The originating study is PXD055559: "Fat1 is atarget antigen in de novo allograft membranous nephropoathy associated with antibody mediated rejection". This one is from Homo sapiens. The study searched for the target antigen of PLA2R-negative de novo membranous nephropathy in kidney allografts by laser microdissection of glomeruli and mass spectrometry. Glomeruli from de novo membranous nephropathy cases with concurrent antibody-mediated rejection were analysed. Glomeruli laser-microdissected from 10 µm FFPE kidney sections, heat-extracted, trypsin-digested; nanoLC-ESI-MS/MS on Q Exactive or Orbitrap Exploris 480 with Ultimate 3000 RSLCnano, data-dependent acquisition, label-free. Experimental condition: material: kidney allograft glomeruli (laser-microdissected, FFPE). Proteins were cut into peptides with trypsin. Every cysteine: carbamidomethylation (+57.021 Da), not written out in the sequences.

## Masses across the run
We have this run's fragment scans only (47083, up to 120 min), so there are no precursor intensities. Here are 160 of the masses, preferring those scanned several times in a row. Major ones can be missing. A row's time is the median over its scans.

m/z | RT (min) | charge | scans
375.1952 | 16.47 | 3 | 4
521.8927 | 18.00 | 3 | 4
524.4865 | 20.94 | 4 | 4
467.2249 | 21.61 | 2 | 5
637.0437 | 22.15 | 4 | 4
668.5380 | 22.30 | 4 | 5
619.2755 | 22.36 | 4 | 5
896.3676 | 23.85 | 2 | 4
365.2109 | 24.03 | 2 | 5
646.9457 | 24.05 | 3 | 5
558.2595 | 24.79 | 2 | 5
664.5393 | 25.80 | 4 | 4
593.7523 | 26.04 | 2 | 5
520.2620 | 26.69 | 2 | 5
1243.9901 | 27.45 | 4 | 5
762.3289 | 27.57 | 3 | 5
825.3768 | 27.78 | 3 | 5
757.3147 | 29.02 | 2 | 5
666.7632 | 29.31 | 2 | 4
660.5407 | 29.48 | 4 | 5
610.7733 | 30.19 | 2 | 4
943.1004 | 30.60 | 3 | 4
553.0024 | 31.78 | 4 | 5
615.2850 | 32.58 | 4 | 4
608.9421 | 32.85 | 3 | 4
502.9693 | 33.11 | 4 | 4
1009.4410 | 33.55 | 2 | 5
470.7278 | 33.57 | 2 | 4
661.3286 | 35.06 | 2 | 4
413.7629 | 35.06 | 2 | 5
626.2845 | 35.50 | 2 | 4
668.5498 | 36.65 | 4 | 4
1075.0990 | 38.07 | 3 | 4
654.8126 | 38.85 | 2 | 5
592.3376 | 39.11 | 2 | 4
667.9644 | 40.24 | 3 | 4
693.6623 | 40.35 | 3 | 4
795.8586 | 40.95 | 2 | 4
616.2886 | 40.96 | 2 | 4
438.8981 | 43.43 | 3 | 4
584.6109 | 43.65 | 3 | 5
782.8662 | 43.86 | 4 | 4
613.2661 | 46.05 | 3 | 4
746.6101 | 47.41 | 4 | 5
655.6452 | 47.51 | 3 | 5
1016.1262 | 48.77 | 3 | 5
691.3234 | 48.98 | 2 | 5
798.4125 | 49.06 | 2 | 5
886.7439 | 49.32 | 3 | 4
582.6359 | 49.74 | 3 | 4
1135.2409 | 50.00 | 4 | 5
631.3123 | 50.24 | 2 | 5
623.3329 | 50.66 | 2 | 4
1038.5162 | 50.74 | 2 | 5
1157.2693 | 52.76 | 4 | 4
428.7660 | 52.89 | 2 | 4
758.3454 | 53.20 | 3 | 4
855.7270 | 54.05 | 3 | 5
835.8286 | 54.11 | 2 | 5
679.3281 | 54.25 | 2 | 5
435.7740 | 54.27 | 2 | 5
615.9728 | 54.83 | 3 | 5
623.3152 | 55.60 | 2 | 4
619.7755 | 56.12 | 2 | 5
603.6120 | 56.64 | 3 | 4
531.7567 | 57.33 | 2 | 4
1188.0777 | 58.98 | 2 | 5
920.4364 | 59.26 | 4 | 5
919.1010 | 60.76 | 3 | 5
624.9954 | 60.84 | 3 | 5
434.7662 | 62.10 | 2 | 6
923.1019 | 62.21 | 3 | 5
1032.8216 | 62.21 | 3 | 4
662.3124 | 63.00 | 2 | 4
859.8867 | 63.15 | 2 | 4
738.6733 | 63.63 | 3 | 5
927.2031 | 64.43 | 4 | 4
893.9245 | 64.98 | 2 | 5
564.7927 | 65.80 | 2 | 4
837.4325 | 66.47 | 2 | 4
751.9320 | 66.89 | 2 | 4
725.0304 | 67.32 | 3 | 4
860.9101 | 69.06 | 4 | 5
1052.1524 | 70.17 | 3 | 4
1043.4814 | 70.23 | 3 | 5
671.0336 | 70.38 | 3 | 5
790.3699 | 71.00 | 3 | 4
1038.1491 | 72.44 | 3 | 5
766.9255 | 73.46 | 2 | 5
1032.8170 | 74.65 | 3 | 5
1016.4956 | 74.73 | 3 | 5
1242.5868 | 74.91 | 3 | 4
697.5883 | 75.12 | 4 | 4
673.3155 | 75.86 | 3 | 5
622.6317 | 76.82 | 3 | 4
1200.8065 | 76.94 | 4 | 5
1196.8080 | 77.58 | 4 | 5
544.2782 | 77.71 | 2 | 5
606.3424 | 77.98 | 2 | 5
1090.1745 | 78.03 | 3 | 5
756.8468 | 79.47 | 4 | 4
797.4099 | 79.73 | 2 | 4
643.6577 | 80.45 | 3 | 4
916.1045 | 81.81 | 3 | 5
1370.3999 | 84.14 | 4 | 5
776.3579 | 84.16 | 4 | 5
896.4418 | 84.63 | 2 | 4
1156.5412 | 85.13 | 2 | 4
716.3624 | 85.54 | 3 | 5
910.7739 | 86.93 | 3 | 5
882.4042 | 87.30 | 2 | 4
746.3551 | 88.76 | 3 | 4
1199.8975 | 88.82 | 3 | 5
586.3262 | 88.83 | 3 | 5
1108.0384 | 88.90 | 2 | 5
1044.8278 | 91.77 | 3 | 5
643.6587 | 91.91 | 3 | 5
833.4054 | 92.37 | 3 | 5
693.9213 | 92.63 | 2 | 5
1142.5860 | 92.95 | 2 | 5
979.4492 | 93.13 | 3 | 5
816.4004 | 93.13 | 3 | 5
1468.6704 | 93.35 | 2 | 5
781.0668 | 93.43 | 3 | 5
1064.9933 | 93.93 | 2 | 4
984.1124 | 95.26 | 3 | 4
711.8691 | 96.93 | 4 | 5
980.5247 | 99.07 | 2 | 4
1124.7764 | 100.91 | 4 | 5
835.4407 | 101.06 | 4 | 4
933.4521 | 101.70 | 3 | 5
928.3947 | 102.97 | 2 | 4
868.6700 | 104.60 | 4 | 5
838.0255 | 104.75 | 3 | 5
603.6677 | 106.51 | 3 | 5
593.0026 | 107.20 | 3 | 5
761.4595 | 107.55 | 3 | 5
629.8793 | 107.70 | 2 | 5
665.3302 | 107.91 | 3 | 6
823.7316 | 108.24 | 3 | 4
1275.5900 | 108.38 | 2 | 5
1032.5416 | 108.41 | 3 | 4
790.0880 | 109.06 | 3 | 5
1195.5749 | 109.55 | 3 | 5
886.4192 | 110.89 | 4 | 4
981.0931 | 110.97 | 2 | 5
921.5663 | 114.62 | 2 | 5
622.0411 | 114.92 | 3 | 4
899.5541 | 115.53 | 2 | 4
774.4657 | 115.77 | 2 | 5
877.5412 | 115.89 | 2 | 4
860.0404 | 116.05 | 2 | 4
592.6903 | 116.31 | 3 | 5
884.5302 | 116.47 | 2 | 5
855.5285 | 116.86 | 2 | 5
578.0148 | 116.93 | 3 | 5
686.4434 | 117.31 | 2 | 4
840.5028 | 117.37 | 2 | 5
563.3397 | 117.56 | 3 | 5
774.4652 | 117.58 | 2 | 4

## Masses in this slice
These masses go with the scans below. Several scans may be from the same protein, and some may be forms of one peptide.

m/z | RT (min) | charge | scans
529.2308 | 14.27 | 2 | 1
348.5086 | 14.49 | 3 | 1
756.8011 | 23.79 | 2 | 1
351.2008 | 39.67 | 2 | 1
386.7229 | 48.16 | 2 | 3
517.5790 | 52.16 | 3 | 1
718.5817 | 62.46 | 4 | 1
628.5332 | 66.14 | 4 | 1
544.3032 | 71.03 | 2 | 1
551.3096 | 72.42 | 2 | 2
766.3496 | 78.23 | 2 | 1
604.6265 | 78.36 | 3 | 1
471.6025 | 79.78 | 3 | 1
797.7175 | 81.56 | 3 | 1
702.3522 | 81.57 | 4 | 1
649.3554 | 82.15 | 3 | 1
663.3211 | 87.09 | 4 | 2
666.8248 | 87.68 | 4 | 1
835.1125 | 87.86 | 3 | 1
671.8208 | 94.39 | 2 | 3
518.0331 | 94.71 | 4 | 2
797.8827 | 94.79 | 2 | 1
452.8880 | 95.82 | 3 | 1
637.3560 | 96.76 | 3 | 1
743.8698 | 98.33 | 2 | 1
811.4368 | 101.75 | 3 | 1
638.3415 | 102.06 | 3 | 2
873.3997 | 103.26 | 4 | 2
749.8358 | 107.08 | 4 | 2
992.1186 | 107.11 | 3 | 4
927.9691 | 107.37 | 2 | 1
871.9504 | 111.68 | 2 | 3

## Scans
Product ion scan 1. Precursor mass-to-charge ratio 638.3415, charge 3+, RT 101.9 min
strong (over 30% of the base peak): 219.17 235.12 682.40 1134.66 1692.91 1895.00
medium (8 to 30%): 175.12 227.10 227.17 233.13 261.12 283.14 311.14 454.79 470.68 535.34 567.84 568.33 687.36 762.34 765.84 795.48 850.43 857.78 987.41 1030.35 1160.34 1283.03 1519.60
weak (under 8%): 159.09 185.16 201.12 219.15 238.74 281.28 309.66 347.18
Annotation: 175.12 -> y1, 235.12 -> b2, 454.79 -> y7++, 535.34 -> y4, 567.84 -> y9++, 682.40 -> y5, 795.48 -> y6, 1134.66 -> y9
Possible identities: {"HPYFYAPELLFFAK[Methyl]R": "85%", "something unlisted": "15%"}

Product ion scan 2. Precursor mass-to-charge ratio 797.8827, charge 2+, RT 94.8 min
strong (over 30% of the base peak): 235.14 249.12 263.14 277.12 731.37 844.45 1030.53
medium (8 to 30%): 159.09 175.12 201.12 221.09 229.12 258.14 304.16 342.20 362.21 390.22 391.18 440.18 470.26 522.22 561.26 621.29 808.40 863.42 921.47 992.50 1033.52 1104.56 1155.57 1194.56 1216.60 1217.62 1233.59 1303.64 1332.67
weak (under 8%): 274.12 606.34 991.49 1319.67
Annotation: 159.09 -> immonium W, 175.12 -> y1, 221.09 -> b2, 274.12 -> b3-H2O, 304.16 -> y2, 561.26 -> y4, 731.37 -> y6, 844.45 -> y7, 1030.53 -> y8, 1216.60 -> y9, 1303.64 -> y10
Possible identities: {"YGASWWIGLQEER": "99%"}
Probably co-isolated: VYVELQELVMDEK, charge 2, m/z 797.91; its peaks: 263.14 -> b2, 362.21 -> b3, 391.18 -> y3, 522.22 -> y4, 621.29 -> y5, 863.42 -> y7, 1104.56 -> y9, 1332.67 -> y11

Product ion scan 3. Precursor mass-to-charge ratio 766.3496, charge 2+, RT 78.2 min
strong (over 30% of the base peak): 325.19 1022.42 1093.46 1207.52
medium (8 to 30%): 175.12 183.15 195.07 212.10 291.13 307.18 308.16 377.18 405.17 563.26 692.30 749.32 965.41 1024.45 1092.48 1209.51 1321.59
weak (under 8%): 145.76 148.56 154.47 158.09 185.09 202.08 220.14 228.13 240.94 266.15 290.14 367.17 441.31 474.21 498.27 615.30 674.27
Annotation: 158.09 -> y1-NH3, 175.12 -> y1, 195.07 -> b2-NH3, 212.10 -> b2, 228.13 -> int(LN), 290.14 -> y2, 307.18 -> b3-H2O, 308.16 -> b3-NH3, 325.19 -> b3, 377.18 -> y3, 563.26 -> y4, 692.30 -> y5, 965.41 -> y7, 1022.42 -> y8, 1093.46 -> y9, 1207.52 -> y10
Possible identities: {"NPLNAGSWEWSDR": "99%"}

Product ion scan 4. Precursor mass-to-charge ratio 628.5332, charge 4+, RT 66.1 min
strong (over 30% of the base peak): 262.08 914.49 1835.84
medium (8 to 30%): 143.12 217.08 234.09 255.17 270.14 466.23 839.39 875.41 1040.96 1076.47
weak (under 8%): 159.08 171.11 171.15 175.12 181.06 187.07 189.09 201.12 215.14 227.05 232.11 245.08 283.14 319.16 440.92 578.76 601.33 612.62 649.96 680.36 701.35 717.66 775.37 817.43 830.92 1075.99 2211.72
Annotation: 234.09 -> a2, 262.08 -> b2, 319.16 -> y3, 466.23 -> y4, 612.62 -> y16+++, 680.36 -> y6, 717.66 -> y19+++, 817.43 -> y7, 839.39 -> y14++, 1075.99 -> y19++, 1835.84 -> y16
Possible identities: {"TCVADESAENCDK[Methyl]SLHTLFGDK": "25%", "TCVADESAE[Methyl]NCDKSLHTLFGDK": "5%", "something unlisted": "70%"}

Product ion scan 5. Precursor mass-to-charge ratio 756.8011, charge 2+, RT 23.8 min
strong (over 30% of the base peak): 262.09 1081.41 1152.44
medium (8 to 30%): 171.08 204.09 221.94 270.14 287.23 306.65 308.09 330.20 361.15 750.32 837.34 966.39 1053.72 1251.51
Annotation: 262.09 -> b2, 361.15 -> b3, 837.34 -> y7, 1081.41 -> y9, 1152.44 -> y10, 1251.51 -> y11
Possible identities: {"TCVADESAE[Methyl]NCDK": "40%", "TCVADESAENCD[Methyl]K": "30%", "TCVADESAENCDK[Methyl]": "15%", "something unlisted": "15%"}

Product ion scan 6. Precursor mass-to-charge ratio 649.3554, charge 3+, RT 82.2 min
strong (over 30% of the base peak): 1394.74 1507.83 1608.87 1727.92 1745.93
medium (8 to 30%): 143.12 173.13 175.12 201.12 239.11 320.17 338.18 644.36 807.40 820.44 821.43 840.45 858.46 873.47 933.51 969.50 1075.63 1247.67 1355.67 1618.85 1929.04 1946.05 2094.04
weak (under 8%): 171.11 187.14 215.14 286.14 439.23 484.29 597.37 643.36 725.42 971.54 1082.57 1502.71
Annotation: 143.12 -> int(VA-CO), 171.11 -> int(VA), 173.13 -> a2, 175.12 -> y1, 187.14 -> int(TL-CO), 201.12 -> b2, 215.14 -> int(TL), 239.11 -> int(HT), 320.17 -> b3-H2O, 338.18 -> b3, 439.23 -> b4, 643.36 -> parent-H2O+++, 820.44 -> y7, 873.47 -> y15++, 933.51 -> y8, 1075.63 -> y9, 1247.67 -> y11, 1394.74 -> y12, 1507.83 -> y13, 1608.87 -> y14, 1727.92 -> y15-H2O, 1745.93 -> y15, 1946.05 -> parent
Possible identities: {"SLHTLFGDK[Methyl]LCTVATLR": "85%", "something unlisted": "15%"}

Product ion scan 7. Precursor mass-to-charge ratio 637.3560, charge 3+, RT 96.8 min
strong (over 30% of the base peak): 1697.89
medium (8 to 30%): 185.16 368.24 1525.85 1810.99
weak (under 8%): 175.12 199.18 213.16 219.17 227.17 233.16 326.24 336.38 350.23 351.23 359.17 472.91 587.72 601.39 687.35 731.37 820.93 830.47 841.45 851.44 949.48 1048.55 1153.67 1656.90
Annotation: 175.12 -> y1, 185.16 -> a2, 199.18 -> int(LL-CO), 213.16 -> b2, 227.17 -> int(LL), 326.24 -> int(LLV), 820.93 -> y13++, 830.47 -> y6, 1153.67 -> y9, 1525.85 -> y12, 1697.89 -> y14, 1810.99 -> y15
Possible identities: {"VLGDSERPLLVQELWR": "90%"}

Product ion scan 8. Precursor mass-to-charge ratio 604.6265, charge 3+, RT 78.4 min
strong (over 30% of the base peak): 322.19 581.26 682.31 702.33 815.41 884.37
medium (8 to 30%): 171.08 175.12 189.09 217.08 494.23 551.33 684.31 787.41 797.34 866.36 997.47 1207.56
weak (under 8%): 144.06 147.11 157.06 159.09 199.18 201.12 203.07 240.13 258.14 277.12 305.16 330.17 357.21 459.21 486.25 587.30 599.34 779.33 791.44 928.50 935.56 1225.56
Annotation: 175.12 -> y1, 189.09 -> a2, 201.12 -> int(IS), 203.07 -> int(SD), 217.08 -> b2, 240.13 -> int(EK-H2O), 258.14 -> int(EK), 305.16 -> y2-NH3, 322.19 -> y2, 330.17 -> b3, 357.21 -> int(KDI), 459.21 -> b4, 486.25 -> int(DLEK), 494.23 -> y4, 581.26 -> y5, 587.30 -> b5, 682.31 -> y6, 684.31 -> b6-H2O, 702.33 -> b6, 779.33 -> y7-H2O, 787.41 -> a7, 797.34 -> y7, 815.41 -> b7, 866.36 -> y8-H2O, 884.37 -> y8, 928.50 -> b8, 997.47 -> y9, 1207.56 -> y11-H2O, 1225.56 -> y11
Possible identities: {"TDLEKDIISDTSGDFR": "99%"}

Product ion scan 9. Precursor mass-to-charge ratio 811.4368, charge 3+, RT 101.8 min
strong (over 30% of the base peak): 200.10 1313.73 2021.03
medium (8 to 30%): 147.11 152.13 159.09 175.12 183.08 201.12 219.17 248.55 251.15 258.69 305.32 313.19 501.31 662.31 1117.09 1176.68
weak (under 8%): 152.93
Annotation: 175.12 -> y1, 183.08 -> b2-NH3, 200.10 -> b2, 201.12 -> int(SI), 313.19 -> b3, 501.31 -> y4, 1117.09 -> y19++, 1176.68 -> y10, 1313.73 -> y11, 2021.03 -> y17
Possible identities: {"AQLVSITDQYHQSFLTVVLNR": "90%"}

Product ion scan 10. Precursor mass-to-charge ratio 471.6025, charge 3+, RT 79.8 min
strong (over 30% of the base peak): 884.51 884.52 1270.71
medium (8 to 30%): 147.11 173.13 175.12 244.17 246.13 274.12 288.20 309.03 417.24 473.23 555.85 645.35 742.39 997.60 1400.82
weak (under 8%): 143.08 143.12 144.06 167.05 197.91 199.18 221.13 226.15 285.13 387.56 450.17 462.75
Annotation: 143.08 -> b2, 175.12 -> y1, 246.13 -> int(CL-CO), 274.12 -> int(CL), 288.20 -> y2, 417.24 -> y3, 555.85 -> y9++, 645.35 -> y5, 884.52 -> y7, 997.60 -> y8, 1270.71 -> y10
Possible identities: {"AACLLPK[Methyl]LDELR": "85%", "something unlisted": "15%"}

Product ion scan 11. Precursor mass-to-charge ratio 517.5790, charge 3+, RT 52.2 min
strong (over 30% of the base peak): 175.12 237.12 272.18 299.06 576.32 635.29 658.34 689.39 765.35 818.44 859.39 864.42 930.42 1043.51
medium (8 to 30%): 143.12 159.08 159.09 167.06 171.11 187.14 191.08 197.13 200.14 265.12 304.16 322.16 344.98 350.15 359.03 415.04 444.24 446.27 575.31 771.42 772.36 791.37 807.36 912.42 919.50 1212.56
Annotation: 159.08 -> b2, 159.09 -> immonium W, 175.12 -> y1, 304.16 -> y2, 635.29 -> y5, 772.36 -> y6, 859.39 -> y7, 912.42 -> y8-H2O, 930.42 -> y8, 1043.51 -> y9, 1212.56 -> y10-NH3
Possible identities: {"SAYWIASHTTEER": "99%"}

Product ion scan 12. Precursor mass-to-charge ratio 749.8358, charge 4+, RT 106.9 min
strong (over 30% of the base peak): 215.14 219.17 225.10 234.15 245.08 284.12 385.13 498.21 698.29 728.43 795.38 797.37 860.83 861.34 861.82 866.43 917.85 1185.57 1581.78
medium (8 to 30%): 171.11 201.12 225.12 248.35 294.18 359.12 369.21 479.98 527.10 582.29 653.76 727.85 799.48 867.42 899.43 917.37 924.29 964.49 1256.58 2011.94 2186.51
Annotation: 225.10 -> b2, 234.15 -> y2, 284.12 -> int(PAD), 359.12 -> int(NDE), 369.21 -> int(PSLA), 385.13 -> b3, 498.21 -> b4, 582.29 -> y11++, 653.76 -> b11++, 698.29 -> b6, 795.38 -> y7, 797.37 -> b7, 860.83 -> b15++, 861.34 -> b15++ M+1, 866.43 -> y8, 917.37 -> b16++
Possible identities: {"SHCIAEVENDEMPADLPSLAADFVESK and a sodium ion in place of a proton (+21.982 Da), position not fixed by the fragments": "40%", "something unlisted": "60%"}

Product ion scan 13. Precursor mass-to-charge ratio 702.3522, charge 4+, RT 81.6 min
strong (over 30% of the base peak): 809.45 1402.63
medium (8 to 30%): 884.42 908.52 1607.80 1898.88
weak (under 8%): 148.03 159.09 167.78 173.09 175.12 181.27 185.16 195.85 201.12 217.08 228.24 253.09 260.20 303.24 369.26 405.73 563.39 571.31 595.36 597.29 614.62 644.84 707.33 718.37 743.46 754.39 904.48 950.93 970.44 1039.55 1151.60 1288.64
Annotation: 173.09 -> int(TA), 185.16 -> a2, 253.09 -> int(HD), 303.24 -> y2, 369.26 -> b3, 563.39 -> y4, 595.36 -> b5, 644.84 -> y10++, 718.37 -> y11++, 809.45 -> b7, 884.42 -> y14++, 908.52 -> b8, 1039.55 -> b9, 1151.60 -> y9, 1288.64 -> y10, 1607.80 -> y13, 1898.88 -> y15
Possible identities: {"LVRPEVDVMCTAFHDNEETFLK[Dimethyl]K": "75%", "LVRPEVDVMCTAFHDNEETFLKK[Dimethyl]": "10%"}

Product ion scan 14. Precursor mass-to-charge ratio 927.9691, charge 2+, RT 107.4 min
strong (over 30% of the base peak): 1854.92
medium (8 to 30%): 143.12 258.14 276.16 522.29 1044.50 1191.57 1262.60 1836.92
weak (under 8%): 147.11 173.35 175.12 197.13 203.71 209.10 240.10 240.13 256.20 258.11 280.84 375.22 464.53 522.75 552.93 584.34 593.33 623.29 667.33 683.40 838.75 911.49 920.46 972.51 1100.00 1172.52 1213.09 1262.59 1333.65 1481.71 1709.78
Annotation: 147.11 -> y1, 240.10 -> b2-H2O, 258.11 -> b2, 258.14 -> y2-H2O, 276.16 -> y2, 375.22 -> y3, 522.29 -> y4, 522.75 -> b9++, 584.34 -> b5, 593.33 -> y5, 623.29 -> b11-NH3++, 667.33 -> b12++, 683.40 -> b6, 1044.50 -> b9, 1172.52 -> y10, 1191.57 -> b10, 1262.60 -> b11, 1333.65 -> b12, 1854.92 -> parent
Possible identities: {"EQLK[Methyl]AVMDDFAAFVEK": "85%", "something unlisted": "15%"}

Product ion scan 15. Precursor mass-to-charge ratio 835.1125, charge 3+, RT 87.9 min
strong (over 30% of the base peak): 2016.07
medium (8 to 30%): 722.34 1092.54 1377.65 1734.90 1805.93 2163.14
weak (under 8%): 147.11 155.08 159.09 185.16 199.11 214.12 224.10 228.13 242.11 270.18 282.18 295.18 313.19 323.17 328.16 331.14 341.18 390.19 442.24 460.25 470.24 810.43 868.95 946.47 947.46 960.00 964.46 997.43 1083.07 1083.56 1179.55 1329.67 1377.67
Annotation: none made
Possible identities: no confident match

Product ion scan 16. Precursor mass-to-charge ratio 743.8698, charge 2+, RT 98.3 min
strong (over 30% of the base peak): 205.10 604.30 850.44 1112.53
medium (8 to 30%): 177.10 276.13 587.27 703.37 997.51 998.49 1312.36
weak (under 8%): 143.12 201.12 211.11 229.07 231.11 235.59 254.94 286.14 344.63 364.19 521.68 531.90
Annotation: 177.10 -> a2, 205.10 -> b2, 276.13 -> b3, 286.14 -> int(AVD), 587.27 -> y6-NH3, 604.30 -> y6, 703.37 -> y7, 850.44 -> y8, 997.51 -> y9, 1112.53 -> y10
Possible identities: {"GFAVDFFVPSASSR": "99%"}

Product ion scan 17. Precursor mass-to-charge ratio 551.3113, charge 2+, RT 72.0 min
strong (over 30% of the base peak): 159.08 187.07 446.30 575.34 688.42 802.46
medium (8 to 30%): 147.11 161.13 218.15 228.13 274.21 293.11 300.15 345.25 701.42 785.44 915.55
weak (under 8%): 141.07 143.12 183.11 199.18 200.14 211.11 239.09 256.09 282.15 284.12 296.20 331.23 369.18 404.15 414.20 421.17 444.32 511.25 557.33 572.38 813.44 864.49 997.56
Annotation: none made
Possible identities: unknown

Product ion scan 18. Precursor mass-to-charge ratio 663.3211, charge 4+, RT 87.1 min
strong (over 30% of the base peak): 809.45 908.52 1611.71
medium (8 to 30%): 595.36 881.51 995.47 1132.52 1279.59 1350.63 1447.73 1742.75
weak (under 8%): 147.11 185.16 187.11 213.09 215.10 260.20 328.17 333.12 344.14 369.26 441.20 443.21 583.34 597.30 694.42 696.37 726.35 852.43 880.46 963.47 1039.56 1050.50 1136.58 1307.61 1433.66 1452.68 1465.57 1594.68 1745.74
Annotation: 147.11 -> y1, 185.16 -> a2, 187.11 -> int(VD-CO), 215.10 -> int(VD), 260.20 -> y2, 333.12 -> int(CTA), 344.14 -> int(EVD), 369.26 -> b3, 441.20 -> int(PEVD), 443.21 -> int(EVDV), 595.36 -> b5, 694.42 -> b6, 726.35 -> y12++, 809.45 -> b7, 908.52 -> b8, 995.47 -> y8, 1039.56 -> b9, 1132.52 -> y9, 1279.59 -> y10, 1350.63 -> y11, 1433.66 -> y12-H2O, 1594.68 -> y13-NH3, 1611.71 -> y13, 1742.75 -> y14
Possible identities: {"LVRPEVDVMCTAFHDNEETFLK": "99%"}

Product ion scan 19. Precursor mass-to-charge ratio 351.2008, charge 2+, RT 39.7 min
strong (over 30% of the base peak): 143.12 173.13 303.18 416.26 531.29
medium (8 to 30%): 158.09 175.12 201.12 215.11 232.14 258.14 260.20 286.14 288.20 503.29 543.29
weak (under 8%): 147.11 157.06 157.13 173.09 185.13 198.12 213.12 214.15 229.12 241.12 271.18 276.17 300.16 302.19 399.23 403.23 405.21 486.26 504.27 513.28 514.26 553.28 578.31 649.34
Annotation: 158.09 -> y1-NH3, 175.12 -> y1, 201.12 -> a2, 229.12 -> b2, 258.14 -> a3, 271.18 -> y2-NH3, 288.20 -> y2, 399.23 -> y4-NH3, 416.26 -> y4
Possible identities: {"EVGAGIR": "70%", "something unlisted": "30%"}

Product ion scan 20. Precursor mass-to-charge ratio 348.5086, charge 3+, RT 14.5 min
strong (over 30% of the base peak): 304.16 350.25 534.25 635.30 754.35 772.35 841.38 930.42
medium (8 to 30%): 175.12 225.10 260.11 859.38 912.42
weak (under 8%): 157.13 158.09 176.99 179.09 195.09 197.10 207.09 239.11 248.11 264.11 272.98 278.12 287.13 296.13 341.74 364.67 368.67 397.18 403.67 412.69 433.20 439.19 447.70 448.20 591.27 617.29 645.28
Relative to scan 11, this peptide measures about 507.21 Da lighter. The peaks in common include that scan's y1, y2, y5, y6, y7 and y8.
Annotation: 157.13 -> a2, 158.09 -> y1-NH3, 175.12 -> y1, 197.10 -> int(SH-CO), 207.09 -> int(SH-H2O), 225.10 -> int(SH), 239.11 -> int(HT), 278.12 -> int(ASH-H2O), 287.13 -> y2-NH3, 296.13 -> int(ASH), 304.16 -> y2, 397.18 -> int(ASHT), 433.20 -> y3, 534.25 -> y4, 617.29 -> y5-H2O, 635.30 -> y5, 754.35 -> y6-H2O, 772.35 -> y6, 841.38 -> y7-H2O, 859.38 -> y7, 912.42 -> y8-H2O, 930.42 -> y8
Possible identities: {"IASHTTEER": "99%"}

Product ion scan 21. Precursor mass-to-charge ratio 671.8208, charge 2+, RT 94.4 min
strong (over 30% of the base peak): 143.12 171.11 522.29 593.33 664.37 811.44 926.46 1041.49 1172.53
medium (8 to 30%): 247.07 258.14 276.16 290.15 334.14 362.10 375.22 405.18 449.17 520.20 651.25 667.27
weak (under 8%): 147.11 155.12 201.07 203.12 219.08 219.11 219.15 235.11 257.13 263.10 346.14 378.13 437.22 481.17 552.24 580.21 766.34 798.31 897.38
Compared with scan 14, the neutral mass is about 512.30 Da lighter. Shared peaks include scan 14's y1, y2, y3, y4, y5 and y10.
Annotation: 143.12 -> a2, 147.11 -> y1, 171.11 -> b2, 219.08 -> int(MD-CO), 219.11 -> int(FA), 235.11 -> int(DF-CO), 247.07 -> int(MD), 258.14 -> y2-H2O, 263.10 -> int(DF), 276.16 -> y2, 290.15 -> int(FAA), 334.14 -> int(DFA), 362.10 -> int(MDD), 375.22 -> y3, 378.13 -> int(DDF), 405.18 -> int(DFAA), 437.22 -> int(FAAF), 449.17 -> int(DDFA), 522.29 -> y4, 593.33 -> y5, 664.37 -> y6, 811.44 -> y7, 926.46 -> y8, 1041.49 -> y9, 1172.53 -> y10
Possible identities: {"AVMDDFAAFVEK": "99%"}

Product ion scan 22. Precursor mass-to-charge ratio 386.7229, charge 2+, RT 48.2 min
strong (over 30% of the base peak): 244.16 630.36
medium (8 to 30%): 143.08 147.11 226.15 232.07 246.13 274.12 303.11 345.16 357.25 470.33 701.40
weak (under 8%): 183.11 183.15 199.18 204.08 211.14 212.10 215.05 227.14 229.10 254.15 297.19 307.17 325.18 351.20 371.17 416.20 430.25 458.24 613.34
Relative to scan 10, the neutral mass is about 640.35 Da lighter. Shared peaks include that scan's b2. Shifted by that mass: scan 10's y7 to 244.16 (y2 here), y8 to 357.25 (y3 here), y10 to 630.36 (y5 here).
Annotation: 143.08 -> b2, 147.11 -> y1, 183.15 -> int(LP-CO), 204.08 -> int(AC-CO), 211.14 -> int(LP), 226.15 -> y2-H2O, 227.14 -> y2-NH3, 232.07 -> int(AC), 244.16 -> y2, 246.13 -> int(CL-CO), 274.12 -> int(CL), 303.11 -> b3, 307.17 -> y5-NH3++, 345.16 -> int(ACL), 351.20 -> y6++, 357.25 -> y3, 416.20 -> b4, 470.33 -> y4, 613.34 -> y5-NH3, 630.36 -> y5, 701.40 -> y6
Possible identities: {"AACLLPK": "99%"}

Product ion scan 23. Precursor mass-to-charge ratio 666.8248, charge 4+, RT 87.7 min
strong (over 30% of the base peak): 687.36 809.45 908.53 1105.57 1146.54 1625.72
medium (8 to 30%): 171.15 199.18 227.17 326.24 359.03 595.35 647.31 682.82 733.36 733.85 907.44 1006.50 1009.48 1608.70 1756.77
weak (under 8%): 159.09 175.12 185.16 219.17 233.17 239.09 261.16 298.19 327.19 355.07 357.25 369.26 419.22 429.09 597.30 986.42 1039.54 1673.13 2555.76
Annotation: 185.16 -> a2, 233.17 -> int(FL-CO), 261.16 -> int(FL), 298.19 -> b5++, 369.26 -> b3, 595.35 -> b5, 647.31 -> y10++, 682.82 -> y11++, 733.36 -> y12++, 809.45 -> b7, 908.53 -> b8, 1009.48 -> y8, 1039.54 -> b9, 1146.54 -> y9, 1608.70 -> y13-NH3, 1625.72 -> y13, 1756.77 -> y14
Possible identities: {"LVRPEVDVMCTAFHDNE[Methyl]ETFLK": "10%", "LVRPEVDVMCTAFHDNEE[Methyl]TFLK": "10%", "LVRPEVDVMCTAFHD[Methyl]NEETFLK": "10%", "LVRPEVDVMCTAFHDNEETFLK[Methyl]": "5%", "something unlisted": "65%"}

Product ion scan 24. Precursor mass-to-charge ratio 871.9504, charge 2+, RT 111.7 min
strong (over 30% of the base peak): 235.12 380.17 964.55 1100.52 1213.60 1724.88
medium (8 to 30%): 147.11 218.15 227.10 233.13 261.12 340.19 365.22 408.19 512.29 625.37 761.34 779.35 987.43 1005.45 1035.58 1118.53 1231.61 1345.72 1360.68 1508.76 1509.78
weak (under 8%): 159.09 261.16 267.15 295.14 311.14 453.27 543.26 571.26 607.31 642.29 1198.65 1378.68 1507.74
Against scan 1, the neutral mass is about 170.12 Da lighter. Shared peaks include that scan's b2. Shifted by that mass: that scan's y4 to 365.22 (y3 here), y5 to 512.29 (y4 here), y6 to 625.37 (y5 here), y9 to 964.55 (y8 here).
Annotation: 147.11 -> y1, 218.15 -> y2, 227.10 -> int(PE), 233.13 -> int(PY-CO), 235.12 -> b2, 261.12 -> int(PY), 261.16 -> int(LF), 267.15 -> int(FF-CO), 295.14 -> int(FF), 311.14 -> int(YF), 340.19 -> int(PEL), 365.22 -> y3, 380.17 -> b3-H2O, 408.19 -> int(PYF), 453.27 -> int(PELL), 512.29 -> y4, 571.26 -> int(PYFY), 607.31 -> b10-H2O++, 625.37 -> y5, 642.29 -> int(PYFYA), 761.34 -> b6-H2O, 779.35 -> b6, 964.55 -> y8, 987.43 -> b8-H2O, 1005.45 -> b8, 1035.58 -> y9, 1100.52 -> b9-H2O, 1118.53 -> b9, 1198.65 -> y10, 1213.60 -> b10-H2O, 1231.61 -> b10, 1345.72 -> y11, 1360.68 -> b11-H2O, 1378.68 -> b11, 1507.74 -> b12-H2O, 1508.76 -> y12
Possible identities: {"HPYFYAPELLFFAK": "99%"}

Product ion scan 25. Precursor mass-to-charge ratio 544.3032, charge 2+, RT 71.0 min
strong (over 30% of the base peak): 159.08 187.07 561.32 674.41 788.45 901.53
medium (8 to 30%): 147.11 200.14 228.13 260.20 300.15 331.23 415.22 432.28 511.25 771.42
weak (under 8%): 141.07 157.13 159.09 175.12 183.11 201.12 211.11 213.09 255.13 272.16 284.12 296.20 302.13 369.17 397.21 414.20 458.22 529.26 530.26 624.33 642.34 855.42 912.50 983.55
Annotation: 147.11 -> y1, 159.08 -> a2, 187.07 -> b2, 200.14 -> int(LN-CO), 228.13 -> int(LN), 260.20 -> y2, 272.16 -> a3, 284.12 -> int(ETA-H2O), 300.15 -> b3, 302.13 -> int(ETA), 331.23 -> y3, 414.20 -> b4, 415.22 -> int(IETA), 432.28 -> y4, 458.22 -> int(NIET), 561.32 -> y5, 674.41 -> y6, 771.42 -> y7-NH3, 788.45 -> y7, 901.53 -> y8
Possible identities: {"DALNIETAIK": "99%"}

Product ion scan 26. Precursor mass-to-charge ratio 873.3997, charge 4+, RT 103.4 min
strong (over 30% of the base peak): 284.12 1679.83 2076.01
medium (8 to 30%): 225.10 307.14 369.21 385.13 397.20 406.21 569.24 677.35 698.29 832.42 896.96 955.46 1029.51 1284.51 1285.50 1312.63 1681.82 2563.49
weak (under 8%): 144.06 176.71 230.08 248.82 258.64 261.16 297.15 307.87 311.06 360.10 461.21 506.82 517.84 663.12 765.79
Annotation: none made
Possible identities: unknown

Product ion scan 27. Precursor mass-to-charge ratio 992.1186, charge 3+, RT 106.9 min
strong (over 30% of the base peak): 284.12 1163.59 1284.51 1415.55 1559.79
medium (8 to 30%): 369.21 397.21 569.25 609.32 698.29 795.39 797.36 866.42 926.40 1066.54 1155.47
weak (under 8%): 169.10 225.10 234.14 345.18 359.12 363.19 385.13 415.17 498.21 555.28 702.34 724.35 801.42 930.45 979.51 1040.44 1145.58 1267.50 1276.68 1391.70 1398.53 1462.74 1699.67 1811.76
Annotation: 169.10 -> int(PA), 225.10 -> b2, 234.14 -> y2, 284.12 -> int(PAD), 345.18 -> y3-H2O, 359.12 -> int(END), 363.19 -> y3, 369.21 -> int(PSLA), 385.13 -> b3, 397.21 -> int(PADL), 415.17 -> int(MPAD), 498.21 -> b4, 555.28 -> int(PSLAAD), 569.25 -> b5, 609.32 -> y5, 698.29 -> b6, 724.35 -> y6, 795.39 -> y7, 797.36 -> b7, 866.42 -> y8, 926.40 -> b8, 979.51 -> y9, 1040.44 -> b9, 1066.54 -> y10, 1145.58 -> y11-H2O, 1155.47 -> b10, 1163.59 -> y11, 1267.50 -> b11-NH3, 1276.68 -> y12, 1284.51 -> b11, 1391.70 -> y13, 1398.53 -> b12-NH3, 1415.55 -> b12, 1462.74 -> y14, 1559.79 -> y15, 1811.76 -> b16
Possible identities: {"SHCIAEVENDEMPADLPSLAADFVESK": "99%"}

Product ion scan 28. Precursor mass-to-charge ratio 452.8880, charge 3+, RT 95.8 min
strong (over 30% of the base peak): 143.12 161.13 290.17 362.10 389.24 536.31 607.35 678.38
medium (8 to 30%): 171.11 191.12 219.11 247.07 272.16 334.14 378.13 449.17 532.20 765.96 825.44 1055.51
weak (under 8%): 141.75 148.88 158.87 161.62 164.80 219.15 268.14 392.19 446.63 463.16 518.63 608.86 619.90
Relative to scan 21, the neutral mass is about 14.02 Da heavier. Shared peaks include that scan's b2. Moved by the same mass: that scan's y1 to 161.13, y2 to 290.17, y3 to 389.24, y4 to 536.31, y5 to 607.35.
Annotation: 143.12 -> a2, 161.13 -> y1, 171.11 -> b2, 191.12 -> int(FA-CO), 219.11 -> int(FA), 247.07 -> int(MD), 272.16 -> y2-H2O, 290.17 -> y2, 334.14 -> int(DFA), 362.10 -> int(MDD), 378.13 -> int(DDF), 389.24 -> y3, 449.17 -> int(DDFA), 532.20 -> b5, 536.31 -> y4, 607.35 -> y5, 678.38 -> y6, 825.44 -> y7, 1055.51 -> y9
Possible identities: {"AVMDDFAAFVEK[Methyl]": "85%", "AVMDDFAAFVE[Methyl]K": "5%"}

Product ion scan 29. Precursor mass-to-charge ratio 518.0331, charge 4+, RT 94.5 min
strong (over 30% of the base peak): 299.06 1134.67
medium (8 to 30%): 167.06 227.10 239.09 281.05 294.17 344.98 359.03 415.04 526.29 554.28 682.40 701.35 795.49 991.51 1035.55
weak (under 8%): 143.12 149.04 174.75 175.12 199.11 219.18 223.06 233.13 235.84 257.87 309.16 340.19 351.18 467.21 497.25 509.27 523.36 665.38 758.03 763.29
Annotation: 175.12 -> y1, 294.17 -> b2, 340.19 -> int(PEL), 351.18 -> b5++, 526.29 -> a4, 554.28 -> b4, 665.38 -> y5-NH3, 682.40 -> y5, 701.35 -> b5, 795.49 -> y6, 1134.67 -> y9
Possible identities: {"RHPYFYAPELLFFAK[Methyl]R": "35%", "something unlisted": "65%"}

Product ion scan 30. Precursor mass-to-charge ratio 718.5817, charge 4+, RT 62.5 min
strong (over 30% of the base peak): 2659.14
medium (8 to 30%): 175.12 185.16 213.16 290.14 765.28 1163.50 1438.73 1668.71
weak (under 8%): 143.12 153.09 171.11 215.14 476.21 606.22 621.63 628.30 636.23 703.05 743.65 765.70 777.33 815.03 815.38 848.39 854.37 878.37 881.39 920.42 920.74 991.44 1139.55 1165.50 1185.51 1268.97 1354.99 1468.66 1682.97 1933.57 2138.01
Annotation: 175.12 -> y1, 185.16 -> a2, 213.16 -> b2, 215.14 -> int(LT), 290.14 -> y2, 476.21 -> y4, 636.23 -> y5, 743.65 -> y18+++, 765.28 -> y6, 777.33 -> y19+++, 815.03 -> y20+++, 878.37 -> y7, 991.44 -> y8, 1163.50 -> y10, 1165.50 -> y19++, 2659.14 -> y22
Possible identities: {"LVTDLTK[Methyl]VHTECCHGDLLECADDR": "65%", "LVTDLTKVHTE[Methyl]CCHGDLLECADDR": "15%", "something unlisted": "20%"}

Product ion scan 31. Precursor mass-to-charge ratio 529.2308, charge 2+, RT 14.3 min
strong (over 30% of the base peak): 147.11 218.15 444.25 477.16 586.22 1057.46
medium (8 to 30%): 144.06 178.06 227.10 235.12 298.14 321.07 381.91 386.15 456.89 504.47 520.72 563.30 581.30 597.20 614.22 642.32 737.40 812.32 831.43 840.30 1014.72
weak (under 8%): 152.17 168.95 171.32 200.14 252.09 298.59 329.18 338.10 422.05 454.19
Annotation: 147.11 -> y1, 200.14 -> y2-H2O, 218.15 -> y2, 227.10 -> int(PE), 235.12 -> int(HP), 298.14 -> int(PEA), 321.07 -> b2, 329.18 -> y3-H2O, 444.25 -> y4, 454.19 -> int(CK[Formyl]H), 477.16 -> b3, 520.72 -> parent-NH3++, 563.30 -> y5-H2O, 581.30 -> y5, 586.22 -> a4, 597.20 -> b4-NH3, 614.22 -> b4, 737.40 -> y6, 812.32 -> a6, 840.30 -> b6, 1057.46 -> parent
Possible identities: {"CCK[Formyl]HPEAK": "90%"}

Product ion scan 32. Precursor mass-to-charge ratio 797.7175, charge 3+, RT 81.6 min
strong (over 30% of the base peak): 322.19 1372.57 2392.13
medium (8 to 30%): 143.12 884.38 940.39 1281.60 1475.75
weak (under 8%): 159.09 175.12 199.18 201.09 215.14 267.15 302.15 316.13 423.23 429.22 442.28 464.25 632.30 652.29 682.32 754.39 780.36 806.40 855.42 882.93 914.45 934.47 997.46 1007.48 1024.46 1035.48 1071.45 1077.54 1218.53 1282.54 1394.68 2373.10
Annotation: none made
Possible identities: no confident match

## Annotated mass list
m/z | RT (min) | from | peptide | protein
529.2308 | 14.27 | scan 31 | CCK[Formyl]HPEAK | ALB
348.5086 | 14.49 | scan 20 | IASHTTEER | C4B (or a close relative)
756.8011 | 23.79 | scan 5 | TCVADESAE[Methyl]NCDK (site uncertain) | ALB
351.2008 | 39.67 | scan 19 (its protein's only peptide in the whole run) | EVGAGIR (uncertain) | AKR1E2, if the peptide is right (rests on one peptide)
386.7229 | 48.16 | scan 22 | AACLLPK | ALB
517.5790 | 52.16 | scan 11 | SAYWIASHTTEER | C4B (or a close relative)
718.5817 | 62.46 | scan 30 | LVTDLTK[Methyl]VHTECCHGDLLECADDR (uncertain) | ALB, if the peptide is right
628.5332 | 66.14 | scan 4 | TCVADESAENCDK[Methyl]SLHTLFGDK (only a guess) | ALB, if the peptide is right
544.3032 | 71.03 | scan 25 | DALNIETAIK | ANXA2 (or a close relative)
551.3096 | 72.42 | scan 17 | unknown | -
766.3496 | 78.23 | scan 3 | NPLNAGSWEWSDR | PLA2R1
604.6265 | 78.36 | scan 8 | TDLEKDIISDTSGDFR | ANXA2 (or a close relative)
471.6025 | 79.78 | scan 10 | AACLLPK[Methyl]LDELR | ALB
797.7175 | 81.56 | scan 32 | unknown | -
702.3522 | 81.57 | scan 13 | LVRPEVDVMCTAFHDNEETFLK[Dimethyl]K (site uncertain) | ALB
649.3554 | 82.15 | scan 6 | SLHTLFGDK[Methyl]LCTVATLR | ALB
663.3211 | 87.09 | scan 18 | LVRPEVDVMCTAFHDNEETFLK | ALB
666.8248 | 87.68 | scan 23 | LVRPEVDVMCTAFHDNE[Methyl]ETFLK (only a guess) | ALB, if the peptide is right
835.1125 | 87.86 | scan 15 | unknown | -
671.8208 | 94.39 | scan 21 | AVMDDFAAFVEK | ALB
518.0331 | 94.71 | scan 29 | RHPYFYAPELLFFAK[Methyl]R (only a guess) | ALB, if the peptide is right
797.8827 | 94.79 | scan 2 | YGASWWIGLQEER | PLA2R1
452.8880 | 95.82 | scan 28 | AVMDDFAAFVEK[Methyl] (site uncertain) | ALB
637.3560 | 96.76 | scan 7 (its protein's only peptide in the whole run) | VLGDSERPLLVQELWR | RASIP1 (rests on one peptide)
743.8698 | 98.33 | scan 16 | GFAVDFFVPSASSR | ITGAV
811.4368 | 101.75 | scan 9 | AQLVSITDQYHQSFLTVVLNR | PLA2R1
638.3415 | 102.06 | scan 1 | HPYFYAPELLFFAK[Methyl]R | ALB
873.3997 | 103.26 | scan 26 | unknown | -
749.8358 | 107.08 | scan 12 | SHCIAEVENDEMPADLPSLAADFVESK with a sodium ion in place of a proton (+21.982 Da) (unlocalised) (only a guess) | ALB, if the peptide is right
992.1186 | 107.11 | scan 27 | SHCIAEVENDEMPADLPSLAADFVESK | ALB
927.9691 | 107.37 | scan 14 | EQLK[Methyl]AVMDDFAAFVEK | ALB
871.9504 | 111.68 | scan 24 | HPYFYAPELLFFAK | ALB

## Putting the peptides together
- Scans 1, 5, 6, 10, 13, 14, 18, 21, 22, 24, 27, 28 and 31: 12 peptides of Albumin (ALB, P02768). These scans cover residues 76-105, 139-161, 170-184, 199-210, 311-337, 461-468 and 566-581 of its 609 residues. Scans 4, 12, 23, 29 and 30 may belong here too.
- Scans 2, 3 and 9: 3 peptides of Secretory phospholipase A2 receptor (PLA2R1, Q13018). These scans cover residues 742-754, 869-881 and 1147-1167 of its 1463 residues.
- Scans 8 and 25: 2 peptides of Annexin A2 (ANXA2, P07355). These scans cover residues 38-47 and 153-168 of its 339 residues. Each could also come from a close relative.
- Scans 11 and 20: 2 peptides of Complement C4-B (C4B, P0C0L5). These scans cover residues 1313-1325 of its 1744 residues. Each could also come from a close relative.